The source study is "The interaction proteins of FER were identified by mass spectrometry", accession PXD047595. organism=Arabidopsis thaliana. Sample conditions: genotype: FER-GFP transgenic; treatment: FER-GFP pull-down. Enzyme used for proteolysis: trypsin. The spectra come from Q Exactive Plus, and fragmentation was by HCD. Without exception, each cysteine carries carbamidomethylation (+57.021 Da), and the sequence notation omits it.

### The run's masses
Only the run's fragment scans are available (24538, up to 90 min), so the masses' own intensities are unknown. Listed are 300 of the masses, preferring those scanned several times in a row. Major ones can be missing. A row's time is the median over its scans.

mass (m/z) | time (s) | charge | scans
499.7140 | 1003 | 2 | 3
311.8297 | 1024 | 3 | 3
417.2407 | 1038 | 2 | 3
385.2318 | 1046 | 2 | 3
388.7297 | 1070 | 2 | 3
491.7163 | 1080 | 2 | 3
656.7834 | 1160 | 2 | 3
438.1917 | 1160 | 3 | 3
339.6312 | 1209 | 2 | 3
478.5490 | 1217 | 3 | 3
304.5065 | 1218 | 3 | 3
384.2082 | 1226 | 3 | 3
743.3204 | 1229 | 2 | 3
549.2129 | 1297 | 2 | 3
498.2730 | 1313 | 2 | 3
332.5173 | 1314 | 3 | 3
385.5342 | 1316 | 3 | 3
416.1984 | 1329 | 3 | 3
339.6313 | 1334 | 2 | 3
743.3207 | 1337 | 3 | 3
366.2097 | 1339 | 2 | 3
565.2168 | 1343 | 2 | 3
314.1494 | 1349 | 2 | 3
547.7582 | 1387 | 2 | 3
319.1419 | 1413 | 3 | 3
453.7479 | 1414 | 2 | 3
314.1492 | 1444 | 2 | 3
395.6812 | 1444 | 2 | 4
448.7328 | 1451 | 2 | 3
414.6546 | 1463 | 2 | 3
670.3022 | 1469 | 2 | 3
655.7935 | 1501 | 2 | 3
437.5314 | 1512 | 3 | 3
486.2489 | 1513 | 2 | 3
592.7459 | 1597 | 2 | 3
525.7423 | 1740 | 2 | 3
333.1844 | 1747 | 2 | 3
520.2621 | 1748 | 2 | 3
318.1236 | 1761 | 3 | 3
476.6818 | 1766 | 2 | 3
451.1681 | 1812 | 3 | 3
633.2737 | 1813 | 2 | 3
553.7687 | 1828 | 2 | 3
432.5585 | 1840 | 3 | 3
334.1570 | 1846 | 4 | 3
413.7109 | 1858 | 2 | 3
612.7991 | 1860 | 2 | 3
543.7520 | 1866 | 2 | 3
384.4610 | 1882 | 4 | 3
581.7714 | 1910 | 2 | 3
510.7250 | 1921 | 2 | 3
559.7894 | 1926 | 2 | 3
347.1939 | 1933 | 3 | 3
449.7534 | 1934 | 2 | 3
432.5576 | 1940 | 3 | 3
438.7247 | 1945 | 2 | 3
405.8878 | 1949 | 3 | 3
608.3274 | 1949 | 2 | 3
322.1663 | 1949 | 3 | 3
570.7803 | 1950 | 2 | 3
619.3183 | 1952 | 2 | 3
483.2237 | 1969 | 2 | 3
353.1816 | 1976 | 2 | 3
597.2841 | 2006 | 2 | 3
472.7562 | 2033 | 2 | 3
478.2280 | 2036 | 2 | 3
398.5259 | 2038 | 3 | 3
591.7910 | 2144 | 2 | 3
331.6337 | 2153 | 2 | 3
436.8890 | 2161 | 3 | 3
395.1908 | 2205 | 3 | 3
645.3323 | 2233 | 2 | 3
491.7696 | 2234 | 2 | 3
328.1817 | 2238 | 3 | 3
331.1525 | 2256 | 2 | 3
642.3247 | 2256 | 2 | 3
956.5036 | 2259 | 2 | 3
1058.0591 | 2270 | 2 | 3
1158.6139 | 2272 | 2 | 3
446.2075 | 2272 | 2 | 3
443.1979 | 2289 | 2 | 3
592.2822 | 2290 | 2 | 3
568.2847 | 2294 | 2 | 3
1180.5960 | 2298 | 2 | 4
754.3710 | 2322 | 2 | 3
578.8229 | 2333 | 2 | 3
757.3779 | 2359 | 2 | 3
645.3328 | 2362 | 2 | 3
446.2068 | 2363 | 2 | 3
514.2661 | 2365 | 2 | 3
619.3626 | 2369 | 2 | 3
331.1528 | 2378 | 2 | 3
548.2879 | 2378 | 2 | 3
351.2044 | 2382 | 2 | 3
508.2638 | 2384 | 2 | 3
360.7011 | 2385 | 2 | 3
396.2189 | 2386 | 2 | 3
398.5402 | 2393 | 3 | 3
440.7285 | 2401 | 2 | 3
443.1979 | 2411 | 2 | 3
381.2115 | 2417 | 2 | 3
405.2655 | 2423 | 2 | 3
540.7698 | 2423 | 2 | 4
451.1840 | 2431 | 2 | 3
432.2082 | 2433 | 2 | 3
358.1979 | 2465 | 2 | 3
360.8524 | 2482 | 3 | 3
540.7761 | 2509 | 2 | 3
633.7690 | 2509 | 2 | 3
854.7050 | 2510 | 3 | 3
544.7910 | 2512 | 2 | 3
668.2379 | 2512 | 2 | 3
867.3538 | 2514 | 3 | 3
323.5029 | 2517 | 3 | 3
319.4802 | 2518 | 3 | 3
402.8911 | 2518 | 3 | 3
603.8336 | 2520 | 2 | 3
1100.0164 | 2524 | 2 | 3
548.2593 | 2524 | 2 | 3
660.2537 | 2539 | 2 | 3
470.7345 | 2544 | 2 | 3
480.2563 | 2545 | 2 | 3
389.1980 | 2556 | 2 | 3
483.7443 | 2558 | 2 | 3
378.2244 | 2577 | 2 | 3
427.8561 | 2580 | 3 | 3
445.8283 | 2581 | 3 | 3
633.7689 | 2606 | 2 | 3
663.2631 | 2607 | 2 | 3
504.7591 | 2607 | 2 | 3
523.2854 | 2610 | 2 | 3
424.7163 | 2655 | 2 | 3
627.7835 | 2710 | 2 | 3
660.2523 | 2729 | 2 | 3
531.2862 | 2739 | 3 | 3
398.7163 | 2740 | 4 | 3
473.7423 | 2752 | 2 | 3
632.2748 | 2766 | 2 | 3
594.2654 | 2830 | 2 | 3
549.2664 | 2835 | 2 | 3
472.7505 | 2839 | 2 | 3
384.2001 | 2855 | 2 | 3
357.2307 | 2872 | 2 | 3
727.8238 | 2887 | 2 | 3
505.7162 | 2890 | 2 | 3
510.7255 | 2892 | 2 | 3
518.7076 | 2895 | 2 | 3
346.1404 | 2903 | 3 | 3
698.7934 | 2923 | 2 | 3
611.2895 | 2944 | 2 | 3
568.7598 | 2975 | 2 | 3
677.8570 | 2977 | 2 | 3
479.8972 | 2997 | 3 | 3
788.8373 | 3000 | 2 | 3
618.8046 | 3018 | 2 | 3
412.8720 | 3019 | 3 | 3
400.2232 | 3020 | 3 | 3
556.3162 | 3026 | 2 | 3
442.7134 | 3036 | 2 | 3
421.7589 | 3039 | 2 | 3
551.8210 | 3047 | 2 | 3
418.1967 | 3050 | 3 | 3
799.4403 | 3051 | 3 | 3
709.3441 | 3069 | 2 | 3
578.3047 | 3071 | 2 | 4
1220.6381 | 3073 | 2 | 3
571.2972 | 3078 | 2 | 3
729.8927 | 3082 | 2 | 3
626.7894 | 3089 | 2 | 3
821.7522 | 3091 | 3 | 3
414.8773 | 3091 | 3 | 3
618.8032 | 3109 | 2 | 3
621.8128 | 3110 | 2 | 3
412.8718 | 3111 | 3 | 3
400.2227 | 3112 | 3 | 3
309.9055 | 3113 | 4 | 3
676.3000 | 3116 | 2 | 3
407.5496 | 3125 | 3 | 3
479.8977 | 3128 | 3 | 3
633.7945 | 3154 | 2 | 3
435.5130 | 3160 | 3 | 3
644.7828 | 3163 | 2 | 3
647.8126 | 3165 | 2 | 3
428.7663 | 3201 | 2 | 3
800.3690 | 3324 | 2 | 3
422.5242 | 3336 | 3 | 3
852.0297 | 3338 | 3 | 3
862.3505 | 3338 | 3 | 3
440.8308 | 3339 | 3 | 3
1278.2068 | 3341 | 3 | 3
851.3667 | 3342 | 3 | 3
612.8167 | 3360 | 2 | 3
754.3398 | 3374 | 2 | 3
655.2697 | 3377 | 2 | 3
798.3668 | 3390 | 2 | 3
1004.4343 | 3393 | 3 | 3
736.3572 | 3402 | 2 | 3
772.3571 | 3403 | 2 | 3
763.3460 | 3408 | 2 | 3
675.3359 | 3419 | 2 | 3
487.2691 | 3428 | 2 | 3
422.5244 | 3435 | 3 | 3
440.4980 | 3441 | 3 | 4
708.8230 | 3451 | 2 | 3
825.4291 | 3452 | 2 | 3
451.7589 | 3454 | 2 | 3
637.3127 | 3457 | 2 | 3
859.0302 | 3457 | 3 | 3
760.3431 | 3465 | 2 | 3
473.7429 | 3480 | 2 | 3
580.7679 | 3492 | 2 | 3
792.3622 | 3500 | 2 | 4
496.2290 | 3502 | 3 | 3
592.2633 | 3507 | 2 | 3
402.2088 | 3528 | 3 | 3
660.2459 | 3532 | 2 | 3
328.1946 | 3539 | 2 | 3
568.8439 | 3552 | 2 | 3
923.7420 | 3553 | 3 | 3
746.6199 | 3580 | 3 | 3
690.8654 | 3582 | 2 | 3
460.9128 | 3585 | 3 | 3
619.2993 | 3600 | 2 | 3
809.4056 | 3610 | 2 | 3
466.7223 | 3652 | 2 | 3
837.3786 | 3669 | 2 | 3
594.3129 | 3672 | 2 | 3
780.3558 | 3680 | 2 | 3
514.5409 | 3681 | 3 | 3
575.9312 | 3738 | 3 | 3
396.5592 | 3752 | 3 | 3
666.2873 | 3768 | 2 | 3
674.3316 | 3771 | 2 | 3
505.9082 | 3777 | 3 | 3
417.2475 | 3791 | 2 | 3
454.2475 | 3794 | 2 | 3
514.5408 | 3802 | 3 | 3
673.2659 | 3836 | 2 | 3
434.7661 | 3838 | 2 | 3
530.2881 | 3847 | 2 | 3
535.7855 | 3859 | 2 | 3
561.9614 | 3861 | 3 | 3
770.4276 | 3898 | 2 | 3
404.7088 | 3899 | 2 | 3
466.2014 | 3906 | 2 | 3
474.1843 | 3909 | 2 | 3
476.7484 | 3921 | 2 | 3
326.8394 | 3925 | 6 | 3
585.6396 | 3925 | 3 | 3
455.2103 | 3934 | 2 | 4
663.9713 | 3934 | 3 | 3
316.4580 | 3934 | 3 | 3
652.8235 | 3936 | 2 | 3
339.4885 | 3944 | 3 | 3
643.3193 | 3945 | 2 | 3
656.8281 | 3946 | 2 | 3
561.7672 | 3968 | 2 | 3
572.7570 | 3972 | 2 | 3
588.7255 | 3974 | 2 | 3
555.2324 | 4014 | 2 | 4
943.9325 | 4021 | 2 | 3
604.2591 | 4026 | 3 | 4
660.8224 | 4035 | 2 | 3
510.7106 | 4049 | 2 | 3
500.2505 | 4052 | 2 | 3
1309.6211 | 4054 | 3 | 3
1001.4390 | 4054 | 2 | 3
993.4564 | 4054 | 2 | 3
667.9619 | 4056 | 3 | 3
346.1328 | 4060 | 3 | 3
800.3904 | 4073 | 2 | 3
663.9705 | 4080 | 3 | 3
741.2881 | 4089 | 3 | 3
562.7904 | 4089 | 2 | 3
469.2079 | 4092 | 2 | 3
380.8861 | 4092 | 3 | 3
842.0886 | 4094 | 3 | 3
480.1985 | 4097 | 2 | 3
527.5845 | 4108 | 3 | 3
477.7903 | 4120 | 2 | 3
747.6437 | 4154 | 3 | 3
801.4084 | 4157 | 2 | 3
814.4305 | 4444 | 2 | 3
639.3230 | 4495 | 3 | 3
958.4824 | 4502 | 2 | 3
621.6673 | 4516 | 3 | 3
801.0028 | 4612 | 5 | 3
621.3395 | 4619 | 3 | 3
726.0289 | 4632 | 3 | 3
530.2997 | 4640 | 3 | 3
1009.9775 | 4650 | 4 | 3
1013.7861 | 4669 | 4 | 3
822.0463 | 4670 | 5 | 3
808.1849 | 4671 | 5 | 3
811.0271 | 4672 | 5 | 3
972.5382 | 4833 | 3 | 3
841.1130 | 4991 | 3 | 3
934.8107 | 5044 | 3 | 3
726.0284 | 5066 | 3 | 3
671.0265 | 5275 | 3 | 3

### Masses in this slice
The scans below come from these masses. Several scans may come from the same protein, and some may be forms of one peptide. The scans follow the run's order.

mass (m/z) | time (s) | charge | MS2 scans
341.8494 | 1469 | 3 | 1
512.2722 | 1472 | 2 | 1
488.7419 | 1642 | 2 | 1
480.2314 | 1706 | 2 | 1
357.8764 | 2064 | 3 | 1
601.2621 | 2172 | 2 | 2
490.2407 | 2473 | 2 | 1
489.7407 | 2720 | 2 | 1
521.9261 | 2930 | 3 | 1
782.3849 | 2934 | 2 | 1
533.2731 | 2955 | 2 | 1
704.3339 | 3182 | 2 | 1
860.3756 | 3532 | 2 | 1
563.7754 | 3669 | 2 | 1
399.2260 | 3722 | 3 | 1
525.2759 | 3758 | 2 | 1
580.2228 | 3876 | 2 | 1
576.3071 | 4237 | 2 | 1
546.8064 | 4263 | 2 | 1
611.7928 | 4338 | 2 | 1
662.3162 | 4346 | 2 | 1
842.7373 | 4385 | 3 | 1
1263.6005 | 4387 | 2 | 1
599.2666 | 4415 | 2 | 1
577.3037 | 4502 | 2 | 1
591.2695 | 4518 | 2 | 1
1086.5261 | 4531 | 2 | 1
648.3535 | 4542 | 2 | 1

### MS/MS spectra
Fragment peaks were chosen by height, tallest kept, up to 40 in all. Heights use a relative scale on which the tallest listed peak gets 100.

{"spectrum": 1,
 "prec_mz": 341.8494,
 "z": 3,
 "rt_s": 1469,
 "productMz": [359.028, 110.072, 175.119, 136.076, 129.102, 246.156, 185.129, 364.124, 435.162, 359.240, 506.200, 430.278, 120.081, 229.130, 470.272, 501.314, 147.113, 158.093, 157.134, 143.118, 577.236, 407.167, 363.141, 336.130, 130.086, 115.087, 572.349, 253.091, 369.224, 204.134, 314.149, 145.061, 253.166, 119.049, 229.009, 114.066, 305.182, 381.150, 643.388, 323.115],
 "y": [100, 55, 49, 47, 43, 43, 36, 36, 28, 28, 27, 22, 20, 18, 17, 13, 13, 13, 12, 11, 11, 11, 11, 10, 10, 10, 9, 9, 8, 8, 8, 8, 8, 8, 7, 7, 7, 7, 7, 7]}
Candidate sequences: {"QDHAAAAIAR": "99%"}
Annotation: 110.072 Imm-H, 157.134 internal AI-CO, 158.093 y1-NH3, 175.119 y1, 185.129 internal AI, 229.130 y2-NH3, 246.156 y2, 253.091 internal DH, 359.240 y3, 363.141 b3-H2O, 364.124 b3-NH3, 381.150 b3, 430.278 y4, 435.162 b4-NH3, 501.314 y5, 506.200 b5-NH3, 572.349 y6, 577.236 b6-NH3, 643.388 y7

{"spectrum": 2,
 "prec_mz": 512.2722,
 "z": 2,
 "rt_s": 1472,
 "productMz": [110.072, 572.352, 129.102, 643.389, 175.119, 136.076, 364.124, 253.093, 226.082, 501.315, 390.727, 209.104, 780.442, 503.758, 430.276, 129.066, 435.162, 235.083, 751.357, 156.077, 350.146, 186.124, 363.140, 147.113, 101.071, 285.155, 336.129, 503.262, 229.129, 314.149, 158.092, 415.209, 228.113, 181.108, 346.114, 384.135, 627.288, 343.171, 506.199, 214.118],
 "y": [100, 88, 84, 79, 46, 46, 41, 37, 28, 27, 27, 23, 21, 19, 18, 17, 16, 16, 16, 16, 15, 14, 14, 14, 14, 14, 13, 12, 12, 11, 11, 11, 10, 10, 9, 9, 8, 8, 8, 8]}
The same neutral mass as scan 1, in a different charge state and at about the same time. Shared peaks include that scan's y1, y4, y5, y6 and y7.
Candidate sequences: {"QDHAAAAIAR": "99%"}
Annotation: 101.071 a1, 110.072 Imm-H, 158.092 y1-NH3, 175.119 y1, 181.108 internal HA-CO, 209.104 internal HA, 214.118 internal AAA, 226.082 b2-H2O, 229.129 y2-NH3, 253.093 internal DH, 285.155 internal AAAA, 363.140 b3-H2O, 364.124 b3-NH3, 390.727 y8 2+, 430.276 y4, 435.162 b4-NH3, 501.315 y5, 503.262 precursor-H2O 2+, 503.758 precursor-NH3 2+, 506.199 b5-NH3, 572.352 y6, 643.389 y7, 780.442 y8

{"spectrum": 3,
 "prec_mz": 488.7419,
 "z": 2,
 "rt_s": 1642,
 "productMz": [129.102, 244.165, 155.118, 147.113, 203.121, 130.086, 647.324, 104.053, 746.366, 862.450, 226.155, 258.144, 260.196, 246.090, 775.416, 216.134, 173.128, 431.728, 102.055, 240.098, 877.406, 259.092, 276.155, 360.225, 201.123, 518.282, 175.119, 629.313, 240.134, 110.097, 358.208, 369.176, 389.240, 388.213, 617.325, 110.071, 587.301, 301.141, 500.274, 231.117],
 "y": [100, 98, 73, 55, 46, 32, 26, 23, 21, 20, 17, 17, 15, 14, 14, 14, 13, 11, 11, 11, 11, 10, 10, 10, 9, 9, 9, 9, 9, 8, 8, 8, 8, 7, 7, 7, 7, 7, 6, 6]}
Candidate sequences: {"VMEQENVK": "99%"}
Annotation: 102.055 Imm-E, 104.053 Imm-M, 129.102 y1-H2O, 130.086 y1-NH3, 147.113 y1, 203.121 a2, 231.117 b2, 360.225 y3, 617.325 y5, 746.366 y6, 877.406 y7

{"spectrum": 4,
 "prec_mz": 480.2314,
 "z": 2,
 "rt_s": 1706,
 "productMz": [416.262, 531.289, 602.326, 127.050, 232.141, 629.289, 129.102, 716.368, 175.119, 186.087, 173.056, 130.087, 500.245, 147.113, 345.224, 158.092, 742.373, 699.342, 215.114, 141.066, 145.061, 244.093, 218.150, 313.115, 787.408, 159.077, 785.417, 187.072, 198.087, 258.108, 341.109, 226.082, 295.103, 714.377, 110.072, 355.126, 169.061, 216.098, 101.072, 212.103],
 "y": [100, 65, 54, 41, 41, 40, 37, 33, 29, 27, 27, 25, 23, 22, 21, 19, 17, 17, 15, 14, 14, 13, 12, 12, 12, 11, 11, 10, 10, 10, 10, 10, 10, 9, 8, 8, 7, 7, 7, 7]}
Candidate sequences: {"GDANADAIGR": "99%"}
Annotation: 145.061 a2, 158.092 y1-NH3, 159.077 internal DA-CO, 173.056 b2, 175.119 y1, 186.087 internal AN, 187.072 internal DA, 215.114 y2-NH3, 216.098 a3, 226.082 b3-H2O, 232.141 y2, 244.093 b3, 258.108 internal ADA, 341.109 b4-NH3, 345.224 y3, 416.262 y4, 531.289 y5, 602.326 y6, 699.342 y7-NH3, 716.368 y7, 787.408 y8

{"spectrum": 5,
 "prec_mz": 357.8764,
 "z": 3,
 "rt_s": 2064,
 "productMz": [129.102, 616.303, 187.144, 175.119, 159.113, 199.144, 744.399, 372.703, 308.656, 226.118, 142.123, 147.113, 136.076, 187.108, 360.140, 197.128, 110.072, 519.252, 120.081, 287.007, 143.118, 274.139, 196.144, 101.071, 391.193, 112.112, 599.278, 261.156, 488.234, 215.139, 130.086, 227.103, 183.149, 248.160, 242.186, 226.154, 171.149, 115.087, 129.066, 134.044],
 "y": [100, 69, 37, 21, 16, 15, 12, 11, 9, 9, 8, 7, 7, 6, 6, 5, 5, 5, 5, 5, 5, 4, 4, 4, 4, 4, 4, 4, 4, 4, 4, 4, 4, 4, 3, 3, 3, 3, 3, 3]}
Candidate sequences: {"ITIKPQTDR": "99%"}
Annotation: 101.071 Imm-Q, 175.119 y1, 187.144 a2, 197.128 b2-H2O, 215.139 b2, 226.118 internal PQ, 226.154 internal KP, 242.186 internal IK, 308.656 y5 2+, 372.703 y6 2+, 391.193 y3, 519.252 y4, 599.278 y5-NH3, 616.303 y5, 744.399 y6

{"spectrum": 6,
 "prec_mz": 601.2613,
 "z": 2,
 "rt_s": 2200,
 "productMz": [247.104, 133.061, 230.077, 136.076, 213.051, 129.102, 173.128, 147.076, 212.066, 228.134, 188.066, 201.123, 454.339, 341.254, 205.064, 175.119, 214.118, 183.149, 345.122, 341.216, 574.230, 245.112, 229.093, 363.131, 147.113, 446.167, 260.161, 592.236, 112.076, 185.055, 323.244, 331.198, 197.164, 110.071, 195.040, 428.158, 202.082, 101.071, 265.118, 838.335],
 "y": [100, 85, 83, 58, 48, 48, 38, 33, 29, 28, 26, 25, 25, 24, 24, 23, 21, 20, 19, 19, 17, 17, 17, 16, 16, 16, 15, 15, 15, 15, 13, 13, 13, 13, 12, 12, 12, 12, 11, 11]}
Candidate sequences: {"M[+15.9949]GGTTQYTVNN": "99%"}
Annotation: 101.071 Imm-Q, 133.061 y1, 136.076 Imm-Y, 173.128 internal TV-CO, 201.123 internal TV, 205.064 b2, 214.118 internal VN, 229.093 y2-H2O, 230.077 y2-NH3, 247.104 y2, 265.118 internal YT, 345.122 b4-H2O, 363.131 b4, 446.167 b5-H2O, 574.230 b6-H2O, 592.236 b6, 838.335 b8-H2O

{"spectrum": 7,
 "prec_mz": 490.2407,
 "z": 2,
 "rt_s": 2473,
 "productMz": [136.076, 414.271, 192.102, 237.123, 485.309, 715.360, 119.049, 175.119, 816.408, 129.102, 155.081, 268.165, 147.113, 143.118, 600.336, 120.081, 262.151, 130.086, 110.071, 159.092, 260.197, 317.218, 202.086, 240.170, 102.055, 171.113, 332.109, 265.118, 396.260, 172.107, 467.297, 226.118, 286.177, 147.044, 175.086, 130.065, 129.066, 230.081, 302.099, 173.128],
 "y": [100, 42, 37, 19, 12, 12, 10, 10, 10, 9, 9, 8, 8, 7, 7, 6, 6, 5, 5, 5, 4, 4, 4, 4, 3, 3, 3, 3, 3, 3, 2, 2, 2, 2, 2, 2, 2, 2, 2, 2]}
Candidate sequences: {"YTDDAPGLK": "99%"}
Annotation: 129.102 y1-H2O, 130.086 y1-NH3, 136.076 Imm-Y, 143.118 internal GL-CO, 147.113 y1, 155.081 internal PG, 171.113 internal GL, 226.118 internal APG, 237.123 a2, 260.197 y2, 265.118 b2, 268.165 internal PGL, 302.099 internal DDA, 317.218 y3, 332.109 internal TDD, 396.260 y4-H2O, 414.271 y4, 485.309 y5, 600.336 y6, 715.360 y7, 816.408 y8

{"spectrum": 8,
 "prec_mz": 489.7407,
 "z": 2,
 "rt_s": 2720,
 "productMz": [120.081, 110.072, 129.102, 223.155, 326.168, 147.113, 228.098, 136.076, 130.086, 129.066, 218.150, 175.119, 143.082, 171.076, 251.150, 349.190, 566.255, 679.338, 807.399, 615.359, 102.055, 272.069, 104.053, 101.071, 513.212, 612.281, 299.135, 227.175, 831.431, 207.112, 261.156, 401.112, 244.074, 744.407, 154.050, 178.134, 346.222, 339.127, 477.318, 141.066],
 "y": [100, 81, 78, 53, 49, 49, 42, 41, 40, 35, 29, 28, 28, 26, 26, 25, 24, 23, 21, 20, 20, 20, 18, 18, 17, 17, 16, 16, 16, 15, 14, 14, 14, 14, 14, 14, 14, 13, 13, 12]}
Candidate sequences: {"QCELVMAK": "65%"}
Annotation: 101.071 a1, 102.055 Imm-E, 104.053 Imm-M, 129.102 y1-H2O, 130.086 y1-NH3, 147.113 y1, 218.150 y2, 272.069 b2-NH3, 349.190 y3, 401.112 b3-NH3, 513.212 b4-H2O, 612.281 b5-H2O

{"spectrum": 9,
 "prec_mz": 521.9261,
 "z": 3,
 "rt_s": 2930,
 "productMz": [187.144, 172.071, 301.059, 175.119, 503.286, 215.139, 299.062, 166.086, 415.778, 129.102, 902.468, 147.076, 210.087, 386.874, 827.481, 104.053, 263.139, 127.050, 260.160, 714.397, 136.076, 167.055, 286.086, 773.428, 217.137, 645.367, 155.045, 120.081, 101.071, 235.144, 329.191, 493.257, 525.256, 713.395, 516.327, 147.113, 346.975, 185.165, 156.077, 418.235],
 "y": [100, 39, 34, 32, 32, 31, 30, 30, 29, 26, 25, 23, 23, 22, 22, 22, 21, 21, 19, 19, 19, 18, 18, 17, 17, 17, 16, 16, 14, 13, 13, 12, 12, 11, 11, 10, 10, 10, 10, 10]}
Candidate sequences: {"GNMLVM[+15.9949]EQENVKR": "99%"}
Annotation: 101.071 Imm-Q, 104.053 Imm-M, 155.045 b2-NH3, 172.071 b2, 175.119 y1, 286.086 b3-NH3, 493.257 y8-CH4SO 2+, 516.327 y4, 525.256 y8 2+, 645.367 y5, 773.428 y6, 902.468 y7

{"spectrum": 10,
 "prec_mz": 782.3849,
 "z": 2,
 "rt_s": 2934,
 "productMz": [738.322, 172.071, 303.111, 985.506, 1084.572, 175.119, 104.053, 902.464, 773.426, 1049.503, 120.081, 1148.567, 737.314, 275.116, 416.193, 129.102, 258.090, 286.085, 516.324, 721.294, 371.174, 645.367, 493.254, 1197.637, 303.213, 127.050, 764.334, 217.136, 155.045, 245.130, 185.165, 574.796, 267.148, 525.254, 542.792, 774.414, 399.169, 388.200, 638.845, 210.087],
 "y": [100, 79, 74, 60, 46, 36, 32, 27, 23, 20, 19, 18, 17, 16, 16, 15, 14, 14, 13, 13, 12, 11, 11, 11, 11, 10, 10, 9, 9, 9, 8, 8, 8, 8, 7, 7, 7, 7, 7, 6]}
Same neutral mass as scan 9, at another charge and at about the same time. Recurring here: that scan's b2, y1, y4, y5, y6, y7 and y8 2+.
Candidate sequences: {"GNMLVM[+15.9949]EQENVKR": "99%"}
Annotation: 104.053 Imm-M, 155.045 b2-NH3, 172.071 b2, 175.119 y1, 217.136 internal ML-CO, 245.130 internal ML, 275.116 a3, 286.085 b3-NH3, 303.111 b3, 303.213 y2, 388.200 a4, 399.169 b4-NH3, 416.193 b4, 493.254 y8-CH4SO 2+, 516.324 y4, 525.254 y8 2+, 645.367 y5, 773.426 y6, 902.464 y7, 985.506 y8-CH4SO, 1049.503 y8, 1084.572 y9-CH4SO, 1148.567 y9

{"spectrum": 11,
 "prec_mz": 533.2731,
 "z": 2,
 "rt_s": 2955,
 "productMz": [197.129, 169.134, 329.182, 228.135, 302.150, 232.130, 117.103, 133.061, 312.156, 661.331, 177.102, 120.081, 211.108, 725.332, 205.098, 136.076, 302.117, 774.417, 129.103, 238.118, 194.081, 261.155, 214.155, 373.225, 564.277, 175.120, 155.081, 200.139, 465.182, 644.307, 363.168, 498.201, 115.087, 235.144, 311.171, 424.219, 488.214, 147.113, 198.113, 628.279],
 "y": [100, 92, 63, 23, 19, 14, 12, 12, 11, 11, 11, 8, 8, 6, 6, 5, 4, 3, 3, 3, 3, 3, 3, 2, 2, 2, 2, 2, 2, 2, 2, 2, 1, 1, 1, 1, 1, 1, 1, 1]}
Candidate sequences: {"VQLPGM[+15.9949]YNK": "90%"}
Annotation: 129.103 y1-H2O, 136.076 Imm-Y, 147.113 y1, 200.139 a2, 211.108 b2-NH3, 228.135 b2, 261.155 y2, 363.168 y6 2+, 424.219 y3, 564.277 y5-CH4SO, 628.279 y5, 661.331 y6-CH4SO, 725.332 y6, 774.417 y7-CH4SO

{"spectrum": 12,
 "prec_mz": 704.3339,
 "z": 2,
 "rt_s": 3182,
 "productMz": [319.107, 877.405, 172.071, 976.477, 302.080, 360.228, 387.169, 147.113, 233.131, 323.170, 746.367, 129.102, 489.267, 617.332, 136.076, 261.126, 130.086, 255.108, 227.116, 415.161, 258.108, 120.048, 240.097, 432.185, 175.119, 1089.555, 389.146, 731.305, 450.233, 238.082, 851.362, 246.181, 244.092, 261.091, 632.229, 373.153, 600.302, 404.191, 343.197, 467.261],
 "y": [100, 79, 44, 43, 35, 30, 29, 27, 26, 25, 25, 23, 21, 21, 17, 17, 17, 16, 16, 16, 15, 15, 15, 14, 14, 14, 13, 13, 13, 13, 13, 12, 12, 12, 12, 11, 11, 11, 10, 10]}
Against scan 10, this peptide measures about 156.10 Da lighter. Recurring here: scan 10's b2. Moved by the same mass: scan 10's y2 to 147.113 (y1 here), y4 to 360.228 (y3 here), y5 to 489.267 (y4 here), y6 to 617.332 (y5 here), y7 to 746.367 (y6 here).
Candidate sequences: {"GNM[+15.9949]LVMEQENVK": "99%"}
Annotation: 129.102 y1-H2O, 130.086 y1-NH3, 147.113 y1, 172.071 b2, 233.131 internal M[+15.9949]L-CO, 240.097 internal EQ-H2O, 244.092 internal EN, 246.181 y2, 255.108 b3-CH4SO, 258.108 internal EQ, 261.091 internal ME, 261.126 internal M[+15.9949]L, 302.080 b3-NH3, 319.107 b3, 343.197 y3-NH3, 360.228 y3, 389.146 internal MEQ, 415.161 b4-NH3, 432.185 b4, 467.261 b5-CH4SO, 489.267 y4, 600.302 y5-NH3, 617.332 y5, 746.367 y6, 877.405 y7, 976.477 y8, 1089.555 y9

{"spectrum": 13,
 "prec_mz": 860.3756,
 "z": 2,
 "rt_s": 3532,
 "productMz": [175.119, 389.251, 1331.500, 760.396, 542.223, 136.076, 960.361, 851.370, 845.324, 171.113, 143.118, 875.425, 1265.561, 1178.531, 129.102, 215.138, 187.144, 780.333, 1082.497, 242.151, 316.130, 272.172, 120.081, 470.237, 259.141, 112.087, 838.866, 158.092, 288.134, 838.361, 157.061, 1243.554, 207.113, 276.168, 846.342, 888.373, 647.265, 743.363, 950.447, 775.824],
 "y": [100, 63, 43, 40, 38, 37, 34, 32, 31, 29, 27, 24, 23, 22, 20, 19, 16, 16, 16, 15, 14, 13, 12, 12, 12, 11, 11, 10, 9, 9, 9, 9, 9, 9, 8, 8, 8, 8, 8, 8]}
Candidate sequences: {"GLAYDTSDDQQDITR, carrying a sodium ion in place of a proton (+21.982 Da) at an undetermined site": "90%"}
Annotation: 112.087 Imm-R-NH3, 136.076 Imm-Y, 143.118 a2, 158.092 y1-NH3, 171.113 b2, 175.119 y1, 187.144 internal IT-CO, 215.138 internal IT, 242.151 b3, 259.141 y2-NH3, 276.168 y2, 389.251 y3, 542.223 b5, 743.363 y6-NH3, 760.396 y6, 845.324 b8, 851.370 precursor-H2O 2+, 875.425 y7, 960.361 b9, 1178.531 y10, 1331.500 b12

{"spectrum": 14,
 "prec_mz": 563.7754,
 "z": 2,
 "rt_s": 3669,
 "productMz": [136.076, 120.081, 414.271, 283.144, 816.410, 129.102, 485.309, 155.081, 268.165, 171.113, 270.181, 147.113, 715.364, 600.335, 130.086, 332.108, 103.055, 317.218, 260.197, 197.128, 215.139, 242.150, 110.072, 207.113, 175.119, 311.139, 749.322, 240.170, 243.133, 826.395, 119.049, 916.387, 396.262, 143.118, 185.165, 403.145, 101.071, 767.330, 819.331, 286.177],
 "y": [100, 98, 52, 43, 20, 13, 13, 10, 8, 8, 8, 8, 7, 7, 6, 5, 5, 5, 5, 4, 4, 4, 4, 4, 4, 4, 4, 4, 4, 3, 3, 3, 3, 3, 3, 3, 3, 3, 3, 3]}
Relative to scan 7, the neutral mass is about 147.07 Da heavier. The peaks in common include scan 7's y1, y2, y3, y4, y5, y6, y7 and y8.
Candidate sequences: {"FYTDDAPGLK": "99%"}
Annotation: 120.081 Imm-F, 129.102 y1-H2O, 130.086 y1-NH3, 136.076 Imm-Y, 143.118 internal GL-CO, 147.113 y1, 155.081 internal PG, 171.113 internal GL, 260.197 y2, 268.165 internal PGL, 283.144 a2, 311.139 b2, 317.218 y3, 332.108 internal TDD, 396.262 y4-H2O, 403.145 internal TDDA, 414.271 y4, 485.309 y5, 600.335 y6, 715.364 y7, 816.410 y8

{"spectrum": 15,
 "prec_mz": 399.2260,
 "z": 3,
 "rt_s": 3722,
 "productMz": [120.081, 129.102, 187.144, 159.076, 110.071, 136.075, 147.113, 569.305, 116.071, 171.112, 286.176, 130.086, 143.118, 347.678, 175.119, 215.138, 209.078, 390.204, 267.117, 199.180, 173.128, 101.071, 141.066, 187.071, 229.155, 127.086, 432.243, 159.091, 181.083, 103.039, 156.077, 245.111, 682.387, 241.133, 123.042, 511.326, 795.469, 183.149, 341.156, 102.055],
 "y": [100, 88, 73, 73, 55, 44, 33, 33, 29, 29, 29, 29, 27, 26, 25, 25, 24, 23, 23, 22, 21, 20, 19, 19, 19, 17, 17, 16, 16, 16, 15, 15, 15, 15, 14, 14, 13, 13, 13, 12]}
Candidate sequences: {"DATLLIHEGVK": "99%"}
Annotation: 102.055 Imm-E, 110.071 Imm-H, 129.102 y1-H2O, 130.086 y1-NH3, 147.113 y1, 159.076 a2, 187.071 b2, 229.155 y2-NH3, 286.176 y3-NH3, 432.243 y4, 569.305 y5, 682.387 y6, 795.469 y7

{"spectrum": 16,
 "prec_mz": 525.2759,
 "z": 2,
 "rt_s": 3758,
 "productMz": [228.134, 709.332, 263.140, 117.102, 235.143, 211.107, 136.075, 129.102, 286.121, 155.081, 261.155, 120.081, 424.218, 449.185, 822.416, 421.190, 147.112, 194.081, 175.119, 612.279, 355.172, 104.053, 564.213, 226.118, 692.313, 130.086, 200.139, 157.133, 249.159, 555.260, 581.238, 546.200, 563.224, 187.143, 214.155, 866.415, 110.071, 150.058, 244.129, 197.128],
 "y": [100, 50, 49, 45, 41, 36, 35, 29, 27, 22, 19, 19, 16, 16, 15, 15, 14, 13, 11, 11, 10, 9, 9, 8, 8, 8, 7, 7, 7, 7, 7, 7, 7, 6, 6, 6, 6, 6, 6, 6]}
Relative to scan 11, this peptide measures about 15.99 Da lighter. The peaks in common include scan 11's b2, y1, y2 and y3. Moved by the same mass, divided by the ion's charge: that scan's y5 to 612.279, y6 to 709.332, y6 2+ to 355.172.
Candidate sequences: {"VQLPGMYNK": "99%"}
Annotation: 104.053 Imm-M, 129.102 y1-H2O, 130.086 y1-NH3, 136.075 Imm-Y, 147.112 y1, 155.081 internal PG, 200.139 a2, 211.107 b2-NH3, 228.134 b2, 244.129 y2-NH3, 261.155 y2, 286.121 internal PGM, 355.172 y6 2+, 424.218 y3, 449.185 internal PGMY, 555.260 y4, 563.224 internal PGMYN, 612.279 y5, 709.332 y6, 822.416 y7

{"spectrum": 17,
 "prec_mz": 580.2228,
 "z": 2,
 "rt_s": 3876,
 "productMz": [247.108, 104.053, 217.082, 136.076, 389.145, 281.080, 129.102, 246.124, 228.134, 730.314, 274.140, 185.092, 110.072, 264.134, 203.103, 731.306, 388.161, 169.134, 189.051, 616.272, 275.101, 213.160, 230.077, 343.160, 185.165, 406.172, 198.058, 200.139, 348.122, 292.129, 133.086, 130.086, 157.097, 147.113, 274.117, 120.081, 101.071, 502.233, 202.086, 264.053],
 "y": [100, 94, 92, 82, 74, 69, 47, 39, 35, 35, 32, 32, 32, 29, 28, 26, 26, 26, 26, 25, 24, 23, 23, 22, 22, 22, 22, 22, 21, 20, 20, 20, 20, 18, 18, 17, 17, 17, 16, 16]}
Candidate sequences: {"QYNLDNMM[+15.9949]D": "65%"}
Annotation: 101.071 a1, 104.053 Imm-M, 136.076 Imm-Y, 200.139 internal NL-CO, 217.082 y2-CH4SO, 228.134 internal NL, 230.077 internal DN, 264.134 a2, 274.117 b2-H2O, 275.101 b2-NH3, 281.080 y2, 292.129 b2, 343.160 internal NLD, 348.122 y3-CH4SO, 388.161 b3-H2O, 389.145 b3-NH3, 406.172 b3, 502.233 b4-NH3, 616.272 b5-H2O, 730.314 b6-H2O, 731.306 b6-NH3

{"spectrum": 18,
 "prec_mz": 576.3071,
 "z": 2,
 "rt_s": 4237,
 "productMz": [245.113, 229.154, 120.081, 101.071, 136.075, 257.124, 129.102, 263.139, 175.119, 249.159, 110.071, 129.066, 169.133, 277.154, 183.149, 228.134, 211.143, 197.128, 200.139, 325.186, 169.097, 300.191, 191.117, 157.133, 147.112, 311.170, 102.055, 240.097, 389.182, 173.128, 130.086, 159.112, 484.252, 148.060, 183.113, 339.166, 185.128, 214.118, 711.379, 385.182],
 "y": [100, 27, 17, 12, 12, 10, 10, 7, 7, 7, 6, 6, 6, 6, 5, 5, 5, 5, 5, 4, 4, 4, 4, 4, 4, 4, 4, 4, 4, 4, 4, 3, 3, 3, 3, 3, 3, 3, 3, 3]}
Candidate sequences: {"GAQQVNLPVPE": "99%"}
Annotation: 101.071 a2, 102.055 Imm-E, 129.066 b2, 148.060 y1, 169.133 internal PV-CO, 183.149 internal LP-CO, 197.128 internal PV, 200.139 internal QV-CO, 211.143 internal LP, 214.118 internal VN, 228.134 internal QV, 240.097 b3-NH3, 245.113 y2, 257.124 b3, 325.186 internal NLP, 385.182 b4, 484.252 b5, 711.379 b7

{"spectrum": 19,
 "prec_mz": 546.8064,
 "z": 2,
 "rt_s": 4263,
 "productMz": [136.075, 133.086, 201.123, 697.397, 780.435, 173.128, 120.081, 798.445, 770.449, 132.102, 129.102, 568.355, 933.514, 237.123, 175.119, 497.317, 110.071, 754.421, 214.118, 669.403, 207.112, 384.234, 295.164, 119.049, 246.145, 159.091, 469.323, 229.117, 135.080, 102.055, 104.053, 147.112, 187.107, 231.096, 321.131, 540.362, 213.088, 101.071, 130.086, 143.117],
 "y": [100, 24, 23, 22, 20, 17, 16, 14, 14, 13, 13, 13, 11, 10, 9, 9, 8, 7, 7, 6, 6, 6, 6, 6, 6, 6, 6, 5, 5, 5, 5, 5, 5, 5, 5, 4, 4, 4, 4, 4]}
Candidate sequences: {"RVQLAETYL": "99%"}
Annotation: 101.071 Imm-Q, 102.055 Imm-E, 132.102 y1, 136.075 Imm-Y, 213.088 internal ET-H2O, 231.096 internal ET, 295.164 y2, 384.234 b3, 469.323 a4, 497.317 b4, 540.362 a5, 568.355 b5, 669.403 a6, 697.397 b6, 770.449 a7, 780.435 b7-H2O, 798.445 b7

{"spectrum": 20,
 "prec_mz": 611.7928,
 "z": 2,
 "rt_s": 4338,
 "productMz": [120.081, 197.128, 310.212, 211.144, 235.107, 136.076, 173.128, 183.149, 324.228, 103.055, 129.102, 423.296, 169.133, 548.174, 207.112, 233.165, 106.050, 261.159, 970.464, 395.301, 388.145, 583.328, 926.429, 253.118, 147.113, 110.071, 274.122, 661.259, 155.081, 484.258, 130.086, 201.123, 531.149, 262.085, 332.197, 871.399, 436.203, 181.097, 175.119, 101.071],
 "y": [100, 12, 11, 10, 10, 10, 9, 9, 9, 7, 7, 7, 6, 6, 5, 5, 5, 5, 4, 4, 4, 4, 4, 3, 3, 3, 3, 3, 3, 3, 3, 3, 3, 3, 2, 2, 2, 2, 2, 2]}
Candidate sequences: {"VPIICTGNDFS": "99%"}
Annotation: 106.050 y1, 120.081 Imm-F, 169.133 a2, 183.149 internal PI-CO, 197.128 b2, 211.144 internal PI, 235.107 y2-H2O, 253.118 y2, 262.085 internal CT, 274.122 internal IC, 310.212 b3, 324.228 internal PII, 388.145 internal TGND, 395.301 a4, 423.296 b4, 484.258 internal PIIC, 583.328 b5, 970.464 b9

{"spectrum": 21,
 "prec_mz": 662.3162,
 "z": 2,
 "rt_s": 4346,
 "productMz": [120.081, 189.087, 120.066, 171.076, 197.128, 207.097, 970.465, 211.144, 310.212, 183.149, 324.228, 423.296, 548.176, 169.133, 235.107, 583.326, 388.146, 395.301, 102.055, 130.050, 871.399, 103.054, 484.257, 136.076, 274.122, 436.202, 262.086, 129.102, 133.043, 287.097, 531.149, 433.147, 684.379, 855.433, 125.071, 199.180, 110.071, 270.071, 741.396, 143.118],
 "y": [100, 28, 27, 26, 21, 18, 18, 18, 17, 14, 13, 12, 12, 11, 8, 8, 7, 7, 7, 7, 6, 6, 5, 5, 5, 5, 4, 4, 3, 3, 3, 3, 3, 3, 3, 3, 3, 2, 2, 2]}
Compared with scan 20, the neutral mass is about 101.05 Da heavier. Recurring here: scan 20's b2, b3, b4, b5 and b9. Moved by the same mass: that scan's y1 to 207.097 (y2 here).
Candidate sequences: {"VPIICTGNDFST": "99%"}
Annotation: 102.055 y1-H2O, 120.066 y1, 120.081 Imm-F, 133.043 Imm-C(cam), 169.133 a2, 183.149 internal PI-CO, 189.087 y2-H2O, 197.128 b2, 207.097 y2, 211.144 internal PI, 235.107 internal FS, 262.086 internal CT, 274.122 internal IC, 287.097 internal GND, 310.212 b3, 324.228 internal PII, 388.146 internal TGND, 395.301 a4, 423.296 b4, 433.147 internal CTGN, 484.257 internal PIIC, 583.326 b5, 684.379 b6, 741.396 b7, 855.433 b8, 970.465 b9

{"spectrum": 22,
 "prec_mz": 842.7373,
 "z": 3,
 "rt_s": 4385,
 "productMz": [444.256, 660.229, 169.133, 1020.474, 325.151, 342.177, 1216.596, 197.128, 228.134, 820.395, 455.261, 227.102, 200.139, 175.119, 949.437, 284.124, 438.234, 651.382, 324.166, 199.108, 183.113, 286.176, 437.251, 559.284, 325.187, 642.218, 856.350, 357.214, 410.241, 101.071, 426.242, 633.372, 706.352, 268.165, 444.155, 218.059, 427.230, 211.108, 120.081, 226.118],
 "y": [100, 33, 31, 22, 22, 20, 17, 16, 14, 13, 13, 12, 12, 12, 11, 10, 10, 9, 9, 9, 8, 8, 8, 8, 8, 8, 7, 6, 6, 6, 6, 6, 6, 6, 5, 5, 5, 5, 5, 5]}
Candidate sequences: {"QVNLPVPEGCTDPVAENFDPTAR": "99%"}
Annotation: 101.071 a1, 120.081 Imm-F, 169.133 internal PV-CO, 175.119 y1, 197.128 internal PV, 199.108 internal PT, 200.139 a2, 211.108 b2-NH3, 218.059 internal GC, 227.102 internal PE, 228.134 b2, 268.165 internal PVA, 284.124 internal PEG, 324.166 b3-H2O, 325.151 b3-NH3, 325.187 internal NLP, 342.177 b3, 426.242 y4-H2O, 427.230 y4-NH3, 437.251 b4-H2O, 438.234 b4-NH3, 444.155 internal PEGC, 444.256 y4, 455.261 b4, 559.284 y5, 633.372 b6-H2O, 651.382 b6, 660.229 internal PEGCTD, 706.352 y6, 820.395 y7, 949.437 y8, 1020.474 y9, 1216.596 y11

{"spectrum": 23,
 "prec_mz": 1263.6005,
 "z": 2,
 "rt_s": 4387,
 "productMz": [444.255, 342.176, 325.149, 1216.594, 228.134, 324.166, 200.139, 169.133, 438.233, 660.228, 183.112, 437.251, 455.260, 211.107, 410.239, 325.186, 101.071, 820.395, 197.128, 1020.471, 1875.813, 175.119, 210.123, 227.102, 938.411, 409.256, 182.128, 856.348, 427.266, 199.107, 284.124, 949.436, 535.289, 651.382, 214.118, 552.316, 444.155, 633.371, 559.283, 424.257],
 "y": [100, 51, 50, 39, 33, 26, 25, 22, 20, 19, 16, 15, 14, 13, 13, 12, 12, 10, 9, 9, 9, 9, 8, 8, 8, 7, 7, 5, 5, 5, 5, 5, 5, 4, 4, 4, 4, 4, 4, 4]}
The same neutral mass as scan 22, in a different charge state and at about the same time. The peaks in common include scan 22's b6, y1, y4, y5, y7, y8, y9 and y11.
Candidate sequences: {"QVNLPVPEGCTDPVAENFDPTAR": "99%"}
Annotation: 101.071 a1, 169.133 internal PV-CO, 175.119 y1, 197.128 internal PV, 199.107 internal PT, 200.139 a2, 210.123 b2-H2O, 211.107 b2-NH3, 214.118 internal VN, 227.102 internal PE, 228.134 b2, 284.124 internal PEG, 324.166 b3-H2O, 325.149 b3-NH3, 325.186 internal NLP, 342.176 b3, 424.257 internal VNLP, 427.266 a4, 437.251 b4-H2O, 438.233 b4-NH3, 444.155 internal PEGC, 444.255 y4, 455.260 b4, 535.289 b5-NH3, 552.316 b5, 559.283 y5, 633.371 b6-H2O, 651.382 b6, 660.228 internal PEGCTD, 820.395 y7, 938.411 y17 2+, 949.436 y8, 1020.471 y9, 1216.594 y11, 1875.813 y17

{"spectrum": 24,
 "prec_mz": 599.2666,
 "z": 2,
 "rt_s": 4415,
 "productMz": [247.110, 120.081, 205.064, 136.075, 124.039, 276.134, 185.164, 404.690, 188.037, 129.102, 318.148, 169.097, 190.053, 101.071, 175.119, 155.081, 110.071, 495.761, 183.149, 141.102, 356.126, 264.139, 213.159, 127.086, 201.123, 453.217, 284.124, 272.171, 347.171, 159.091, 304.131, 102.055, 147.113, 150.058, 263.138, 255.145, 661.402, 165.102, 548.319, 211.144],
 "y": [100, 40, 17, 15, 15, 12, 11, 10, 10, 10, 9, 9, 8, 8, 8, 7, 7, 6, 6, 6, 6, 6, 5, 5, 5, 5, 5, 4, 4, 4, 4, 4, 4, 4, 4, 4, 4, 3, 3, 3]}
Candidate sequences: {"GM[+15.9949]VDSVFQAPM": "98%"}
Annotation: 101.071 Imm-Q, 120.081 Imm-F, 141.102 internal AP-CO, 150.058 y1, 169.097 internal AP, 205.064 b2, 247.110 y2, 276.134 a3, 304.131 b3, 318.148 y3, 347.171 internal FQA

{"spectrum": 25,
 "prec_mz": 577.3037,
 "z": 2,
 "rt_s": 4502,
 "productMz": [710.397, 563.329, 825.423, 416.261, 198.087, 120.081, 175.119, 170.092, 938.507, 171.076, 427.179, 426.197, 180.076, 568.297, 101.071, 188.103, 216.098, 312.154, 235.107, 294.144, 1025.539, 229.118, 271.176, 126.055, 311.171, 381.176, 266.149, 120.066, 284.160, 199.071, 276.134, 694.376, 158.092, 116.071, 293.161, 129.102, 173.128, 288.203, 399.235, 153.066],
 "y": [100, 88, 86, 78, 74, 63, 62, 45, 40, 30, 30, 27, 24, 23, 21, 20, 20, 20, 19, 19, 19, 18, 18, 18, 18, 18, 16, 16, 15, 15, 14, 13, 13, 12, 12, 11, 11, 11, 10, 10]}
Candidate sequences: {"QSIDFFGALR": "99%"}
Annotation: 101.071 a1, 120.081 Imm-F, 158.092 y1-NH3, 175.119 y1, 188.103 a2, 198.087 b2-H2O, 199.071 b2-NH3, 216.098 b2, 229.118 internal ID, 271.176 y2-NH3, 276.134 internal FGA, 288.203 y2, 311.171 b3-H2O, 312.154 b3-NH3, 399.235 y4-NH3, 416.261 y4, 426.197 b4-H2O, 427.179 b4-NH3, 563.329 y5, 568.297 precursor-H2O 2+, 710.397 y6, 825.423 y7, 938.507 y8, 1025.539 y9

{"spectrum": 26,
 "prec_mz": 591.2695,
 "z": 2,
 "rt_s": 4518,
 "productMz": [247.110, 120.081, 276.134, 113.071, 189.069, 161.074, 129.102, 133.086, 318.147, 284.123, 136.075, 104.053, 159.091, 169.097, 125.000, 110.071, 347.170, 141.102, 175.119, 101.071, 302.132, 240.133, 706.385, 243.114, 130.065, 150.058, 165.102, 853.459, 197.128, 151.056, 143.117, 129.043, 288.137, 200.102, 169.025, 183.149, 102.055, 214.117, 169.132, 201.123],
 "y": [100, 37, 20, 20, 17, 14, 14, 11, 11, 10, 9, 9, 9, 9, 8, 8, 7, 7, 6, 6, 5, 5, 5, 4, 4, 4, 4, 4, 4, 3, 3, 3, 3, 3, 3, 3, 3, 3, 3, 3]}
Compared with scan 24, this peptide measures about 15.99 Da lighter. Shared peaks include scan 24's y1, y2 and y3. Moved by the same mass: that scan's b2 to 189.069, b3 to 288.137.
Candidate sequences: {"GMVDSVFQAPM": "98%"}
Annotation: 101.071 Imm-Q, 104.053 Imm-M, 120.081 Imm-F, 141.102 internal AP-CO, 150.058 y1, 161.074 a2, 169.097 internal AP, 189.069 b2, 200.102 internal QA, 247.110 y2, 276.134 internal FQ, 284.123 internal VDS-H2O, 288.137 b3, 302.132 internal VDS, 318.147 y3, 347.170 internal FQA

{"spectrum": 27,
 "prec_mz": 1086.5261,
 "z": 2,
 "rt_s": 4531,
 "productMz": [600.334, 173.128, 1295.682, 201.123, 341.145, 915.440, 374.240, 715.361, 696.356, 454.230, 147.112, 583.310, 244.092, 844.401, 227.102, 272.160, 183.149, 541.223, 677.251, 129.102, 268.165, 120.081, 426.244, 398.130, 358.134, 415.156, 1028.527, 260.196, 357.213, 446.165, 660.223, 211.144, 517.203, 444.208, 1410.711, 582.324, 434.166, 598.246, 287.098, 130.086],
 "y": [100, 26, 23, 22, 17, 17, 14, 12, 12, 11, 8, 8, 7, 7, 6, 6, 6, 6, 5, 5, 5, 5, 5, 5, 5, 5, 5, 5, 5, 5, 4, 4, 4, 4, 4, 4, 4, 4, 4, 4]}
Candidate sequences: {"SLAGDNGFDPLGLAEDPENLK": "99%"}
Annotation: 120.081 Imm-F, 129.102 y1-H2O, 130.086 y1-NH3, 147.112 y1, 173.128 a2, 183.149 internal PL-CO, 201.123 b2, 211.144 internal PL, 227.102 internal PE, 244.092 internal EN, 260.196 y2, 268.165 internal PLG, 272.160 b3, 287.098 internal GDN, 341.145 internal PEN, 357.213 y3-NH3, 358.134 internal AGDN, 374.240 y3, 434.166 internal DNGF, 444.208 b5, 454.230 internal PENL, 541.223 b6-NH3, 582.324 y5-H2O, 583.310 y5-NH3, 598.246 b7-NH3, 600.334 y5, 715.361 y6, 844.401 y7, 915.440 y8, 1028.527 y9, 1295.682 y12, 1410.711 y13

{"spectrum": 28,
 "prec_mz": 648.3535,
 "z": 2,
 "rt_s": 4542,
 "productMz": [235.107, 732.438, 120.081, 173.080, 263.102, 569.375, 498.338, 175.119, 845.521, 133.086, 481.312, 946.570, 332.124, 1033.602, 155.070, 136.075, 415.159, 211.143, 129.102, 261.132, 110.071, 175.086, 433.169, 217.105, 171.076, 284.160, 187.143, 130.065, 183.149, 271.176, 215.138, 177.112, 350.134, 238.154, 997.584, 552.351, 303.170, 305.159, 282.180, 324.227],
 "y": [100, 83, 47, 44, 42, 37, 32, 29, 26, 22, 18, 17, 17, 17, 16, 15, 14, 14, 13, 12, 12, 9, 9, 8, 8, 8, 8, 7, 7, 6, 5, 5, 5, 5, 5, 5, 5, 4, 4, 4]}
Candidate sequences: {"DFSTLYAPLIR": "99%"}
Annotation: 120.081 Imm-F, 136.075 Imm-Y, 175.119 y1, 183.149 internal PL-CO, 187.143 internal TL-CO, 211.143 internal PL, 215.138 internal TL, 235.107 a2, 263.102 b2, 271.176 y2-NH3, 282.180 internal APL, 324.227 internal PLI, 332.124 b3-H2O, 350.134 b3, 433.169 b4-H2O, 481.312 y4-NH3, 498.338 y4, 552.351 y5-NH3, 569.375 y5, 732.438 y6, 845.521 y7, 946.570 y8, 1033.602 y9

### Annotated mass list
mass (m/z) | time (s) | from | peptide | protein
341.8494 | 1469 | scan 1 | QDHAAAAIAR | SAHH1 (or a close relative)
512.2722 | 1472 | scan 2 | QDHAAAAIAR | SAHH1 (or a close relative)
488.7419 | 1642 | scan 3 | VMEQENVK | RCA
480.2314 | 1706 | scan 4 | GDANADAIGR | RCA
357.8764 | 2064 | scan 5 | ITIKPQTDR | SAHH1 (or a close relative)
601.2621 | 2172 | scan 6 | M[+15.9949]GGTTQYTVNN | RCA
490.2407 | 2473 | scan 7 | YTDDAPGLK | At2g45070
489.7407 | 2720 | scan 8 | QCELVMAK (uncertain) | RCA, if the peptide is right
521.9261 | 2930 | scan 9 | GNMLVM[+15.9949]EQENVKR | RCA
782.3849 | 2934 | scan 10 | GNMLVM[+15.9949]EQENVKR | RCA
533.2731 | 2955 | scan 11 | VQLPGM[+15.9949]YNK | RCA
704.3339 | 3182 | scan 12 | GNM[+15.9949]LVMEQENVK | RCA
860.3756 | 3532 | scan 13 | GLAYDTSDDQQDITR plus a sodium ion in place of a proton (+21.982 Da), site not determined | RCA
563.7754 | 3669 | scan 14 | FYTDDAPGLK | At2g45070
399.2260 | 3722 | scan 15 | DATLLIHEGVK | SAHH1 (or a close relative)
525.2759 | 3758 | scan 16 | VQLPGMYNK | RCA
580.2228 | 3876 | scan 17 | QYNLDNMM[+15.9949]D (uncertain) | RCA, if the peptide is right
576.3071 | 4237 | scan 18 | GAQQVNLPVPE | RCA
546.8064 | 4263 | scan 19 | RVQLAETYL | RCA
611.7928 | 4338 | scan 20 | VPIICTGNDFS | RCA
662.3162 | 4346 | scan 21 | VPIICTGNDFST | RCA
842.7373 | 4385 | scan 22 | QVNLPVPEGCTDPVAENFDPTAR | RCA
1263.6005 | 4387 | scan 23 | QVNLPVPEGCTDPVAENFDPTAR | RCA
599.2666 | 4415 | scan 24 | GM[+15.9949]VDSVFQAPM | RCA
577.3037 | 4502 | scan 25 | QSIDFFGALR | RCA
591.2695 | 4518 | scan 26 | GMVDSVFQAPM | RCA
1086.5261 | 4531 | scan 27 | SLAGDNGFDPLGLAEDPENLK | LHCA4
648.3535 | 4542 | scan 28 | DFSTLYAPLIR | RCA

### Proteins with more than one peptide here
- Scans 1, 2, 5 and 15: 3 peptides of Adenosylhomocysteinase 1 (SAHH1, O23255). These scans cover residues 92-101, 142-152 and 369-377 of its 485 residues. Each could also come from a close relative.
- Scans 3, 4, 6, 9, 10, 11, 12, 13, 16, 18, 19, 20, 21, 22, 23, 24, 25, 26 and 28: 15 peptides of Ribulose bisphosphate carboxylase/oxygenase activase, chloroplastic (RCA, P10896). These scans cover residues 73-87, 90-100, 237-247, 264-272, 278-296, 340-349, 397-417, 423-432 and 439-464 of its 474 residues. Scans 8 and 17 may belong here too.
- Scans 7 and 14: 2 peptides of Protein transport protein Sec61 subunit beta (At2g45070, P38389). These scans cover residues 43-52 of its 82 residues.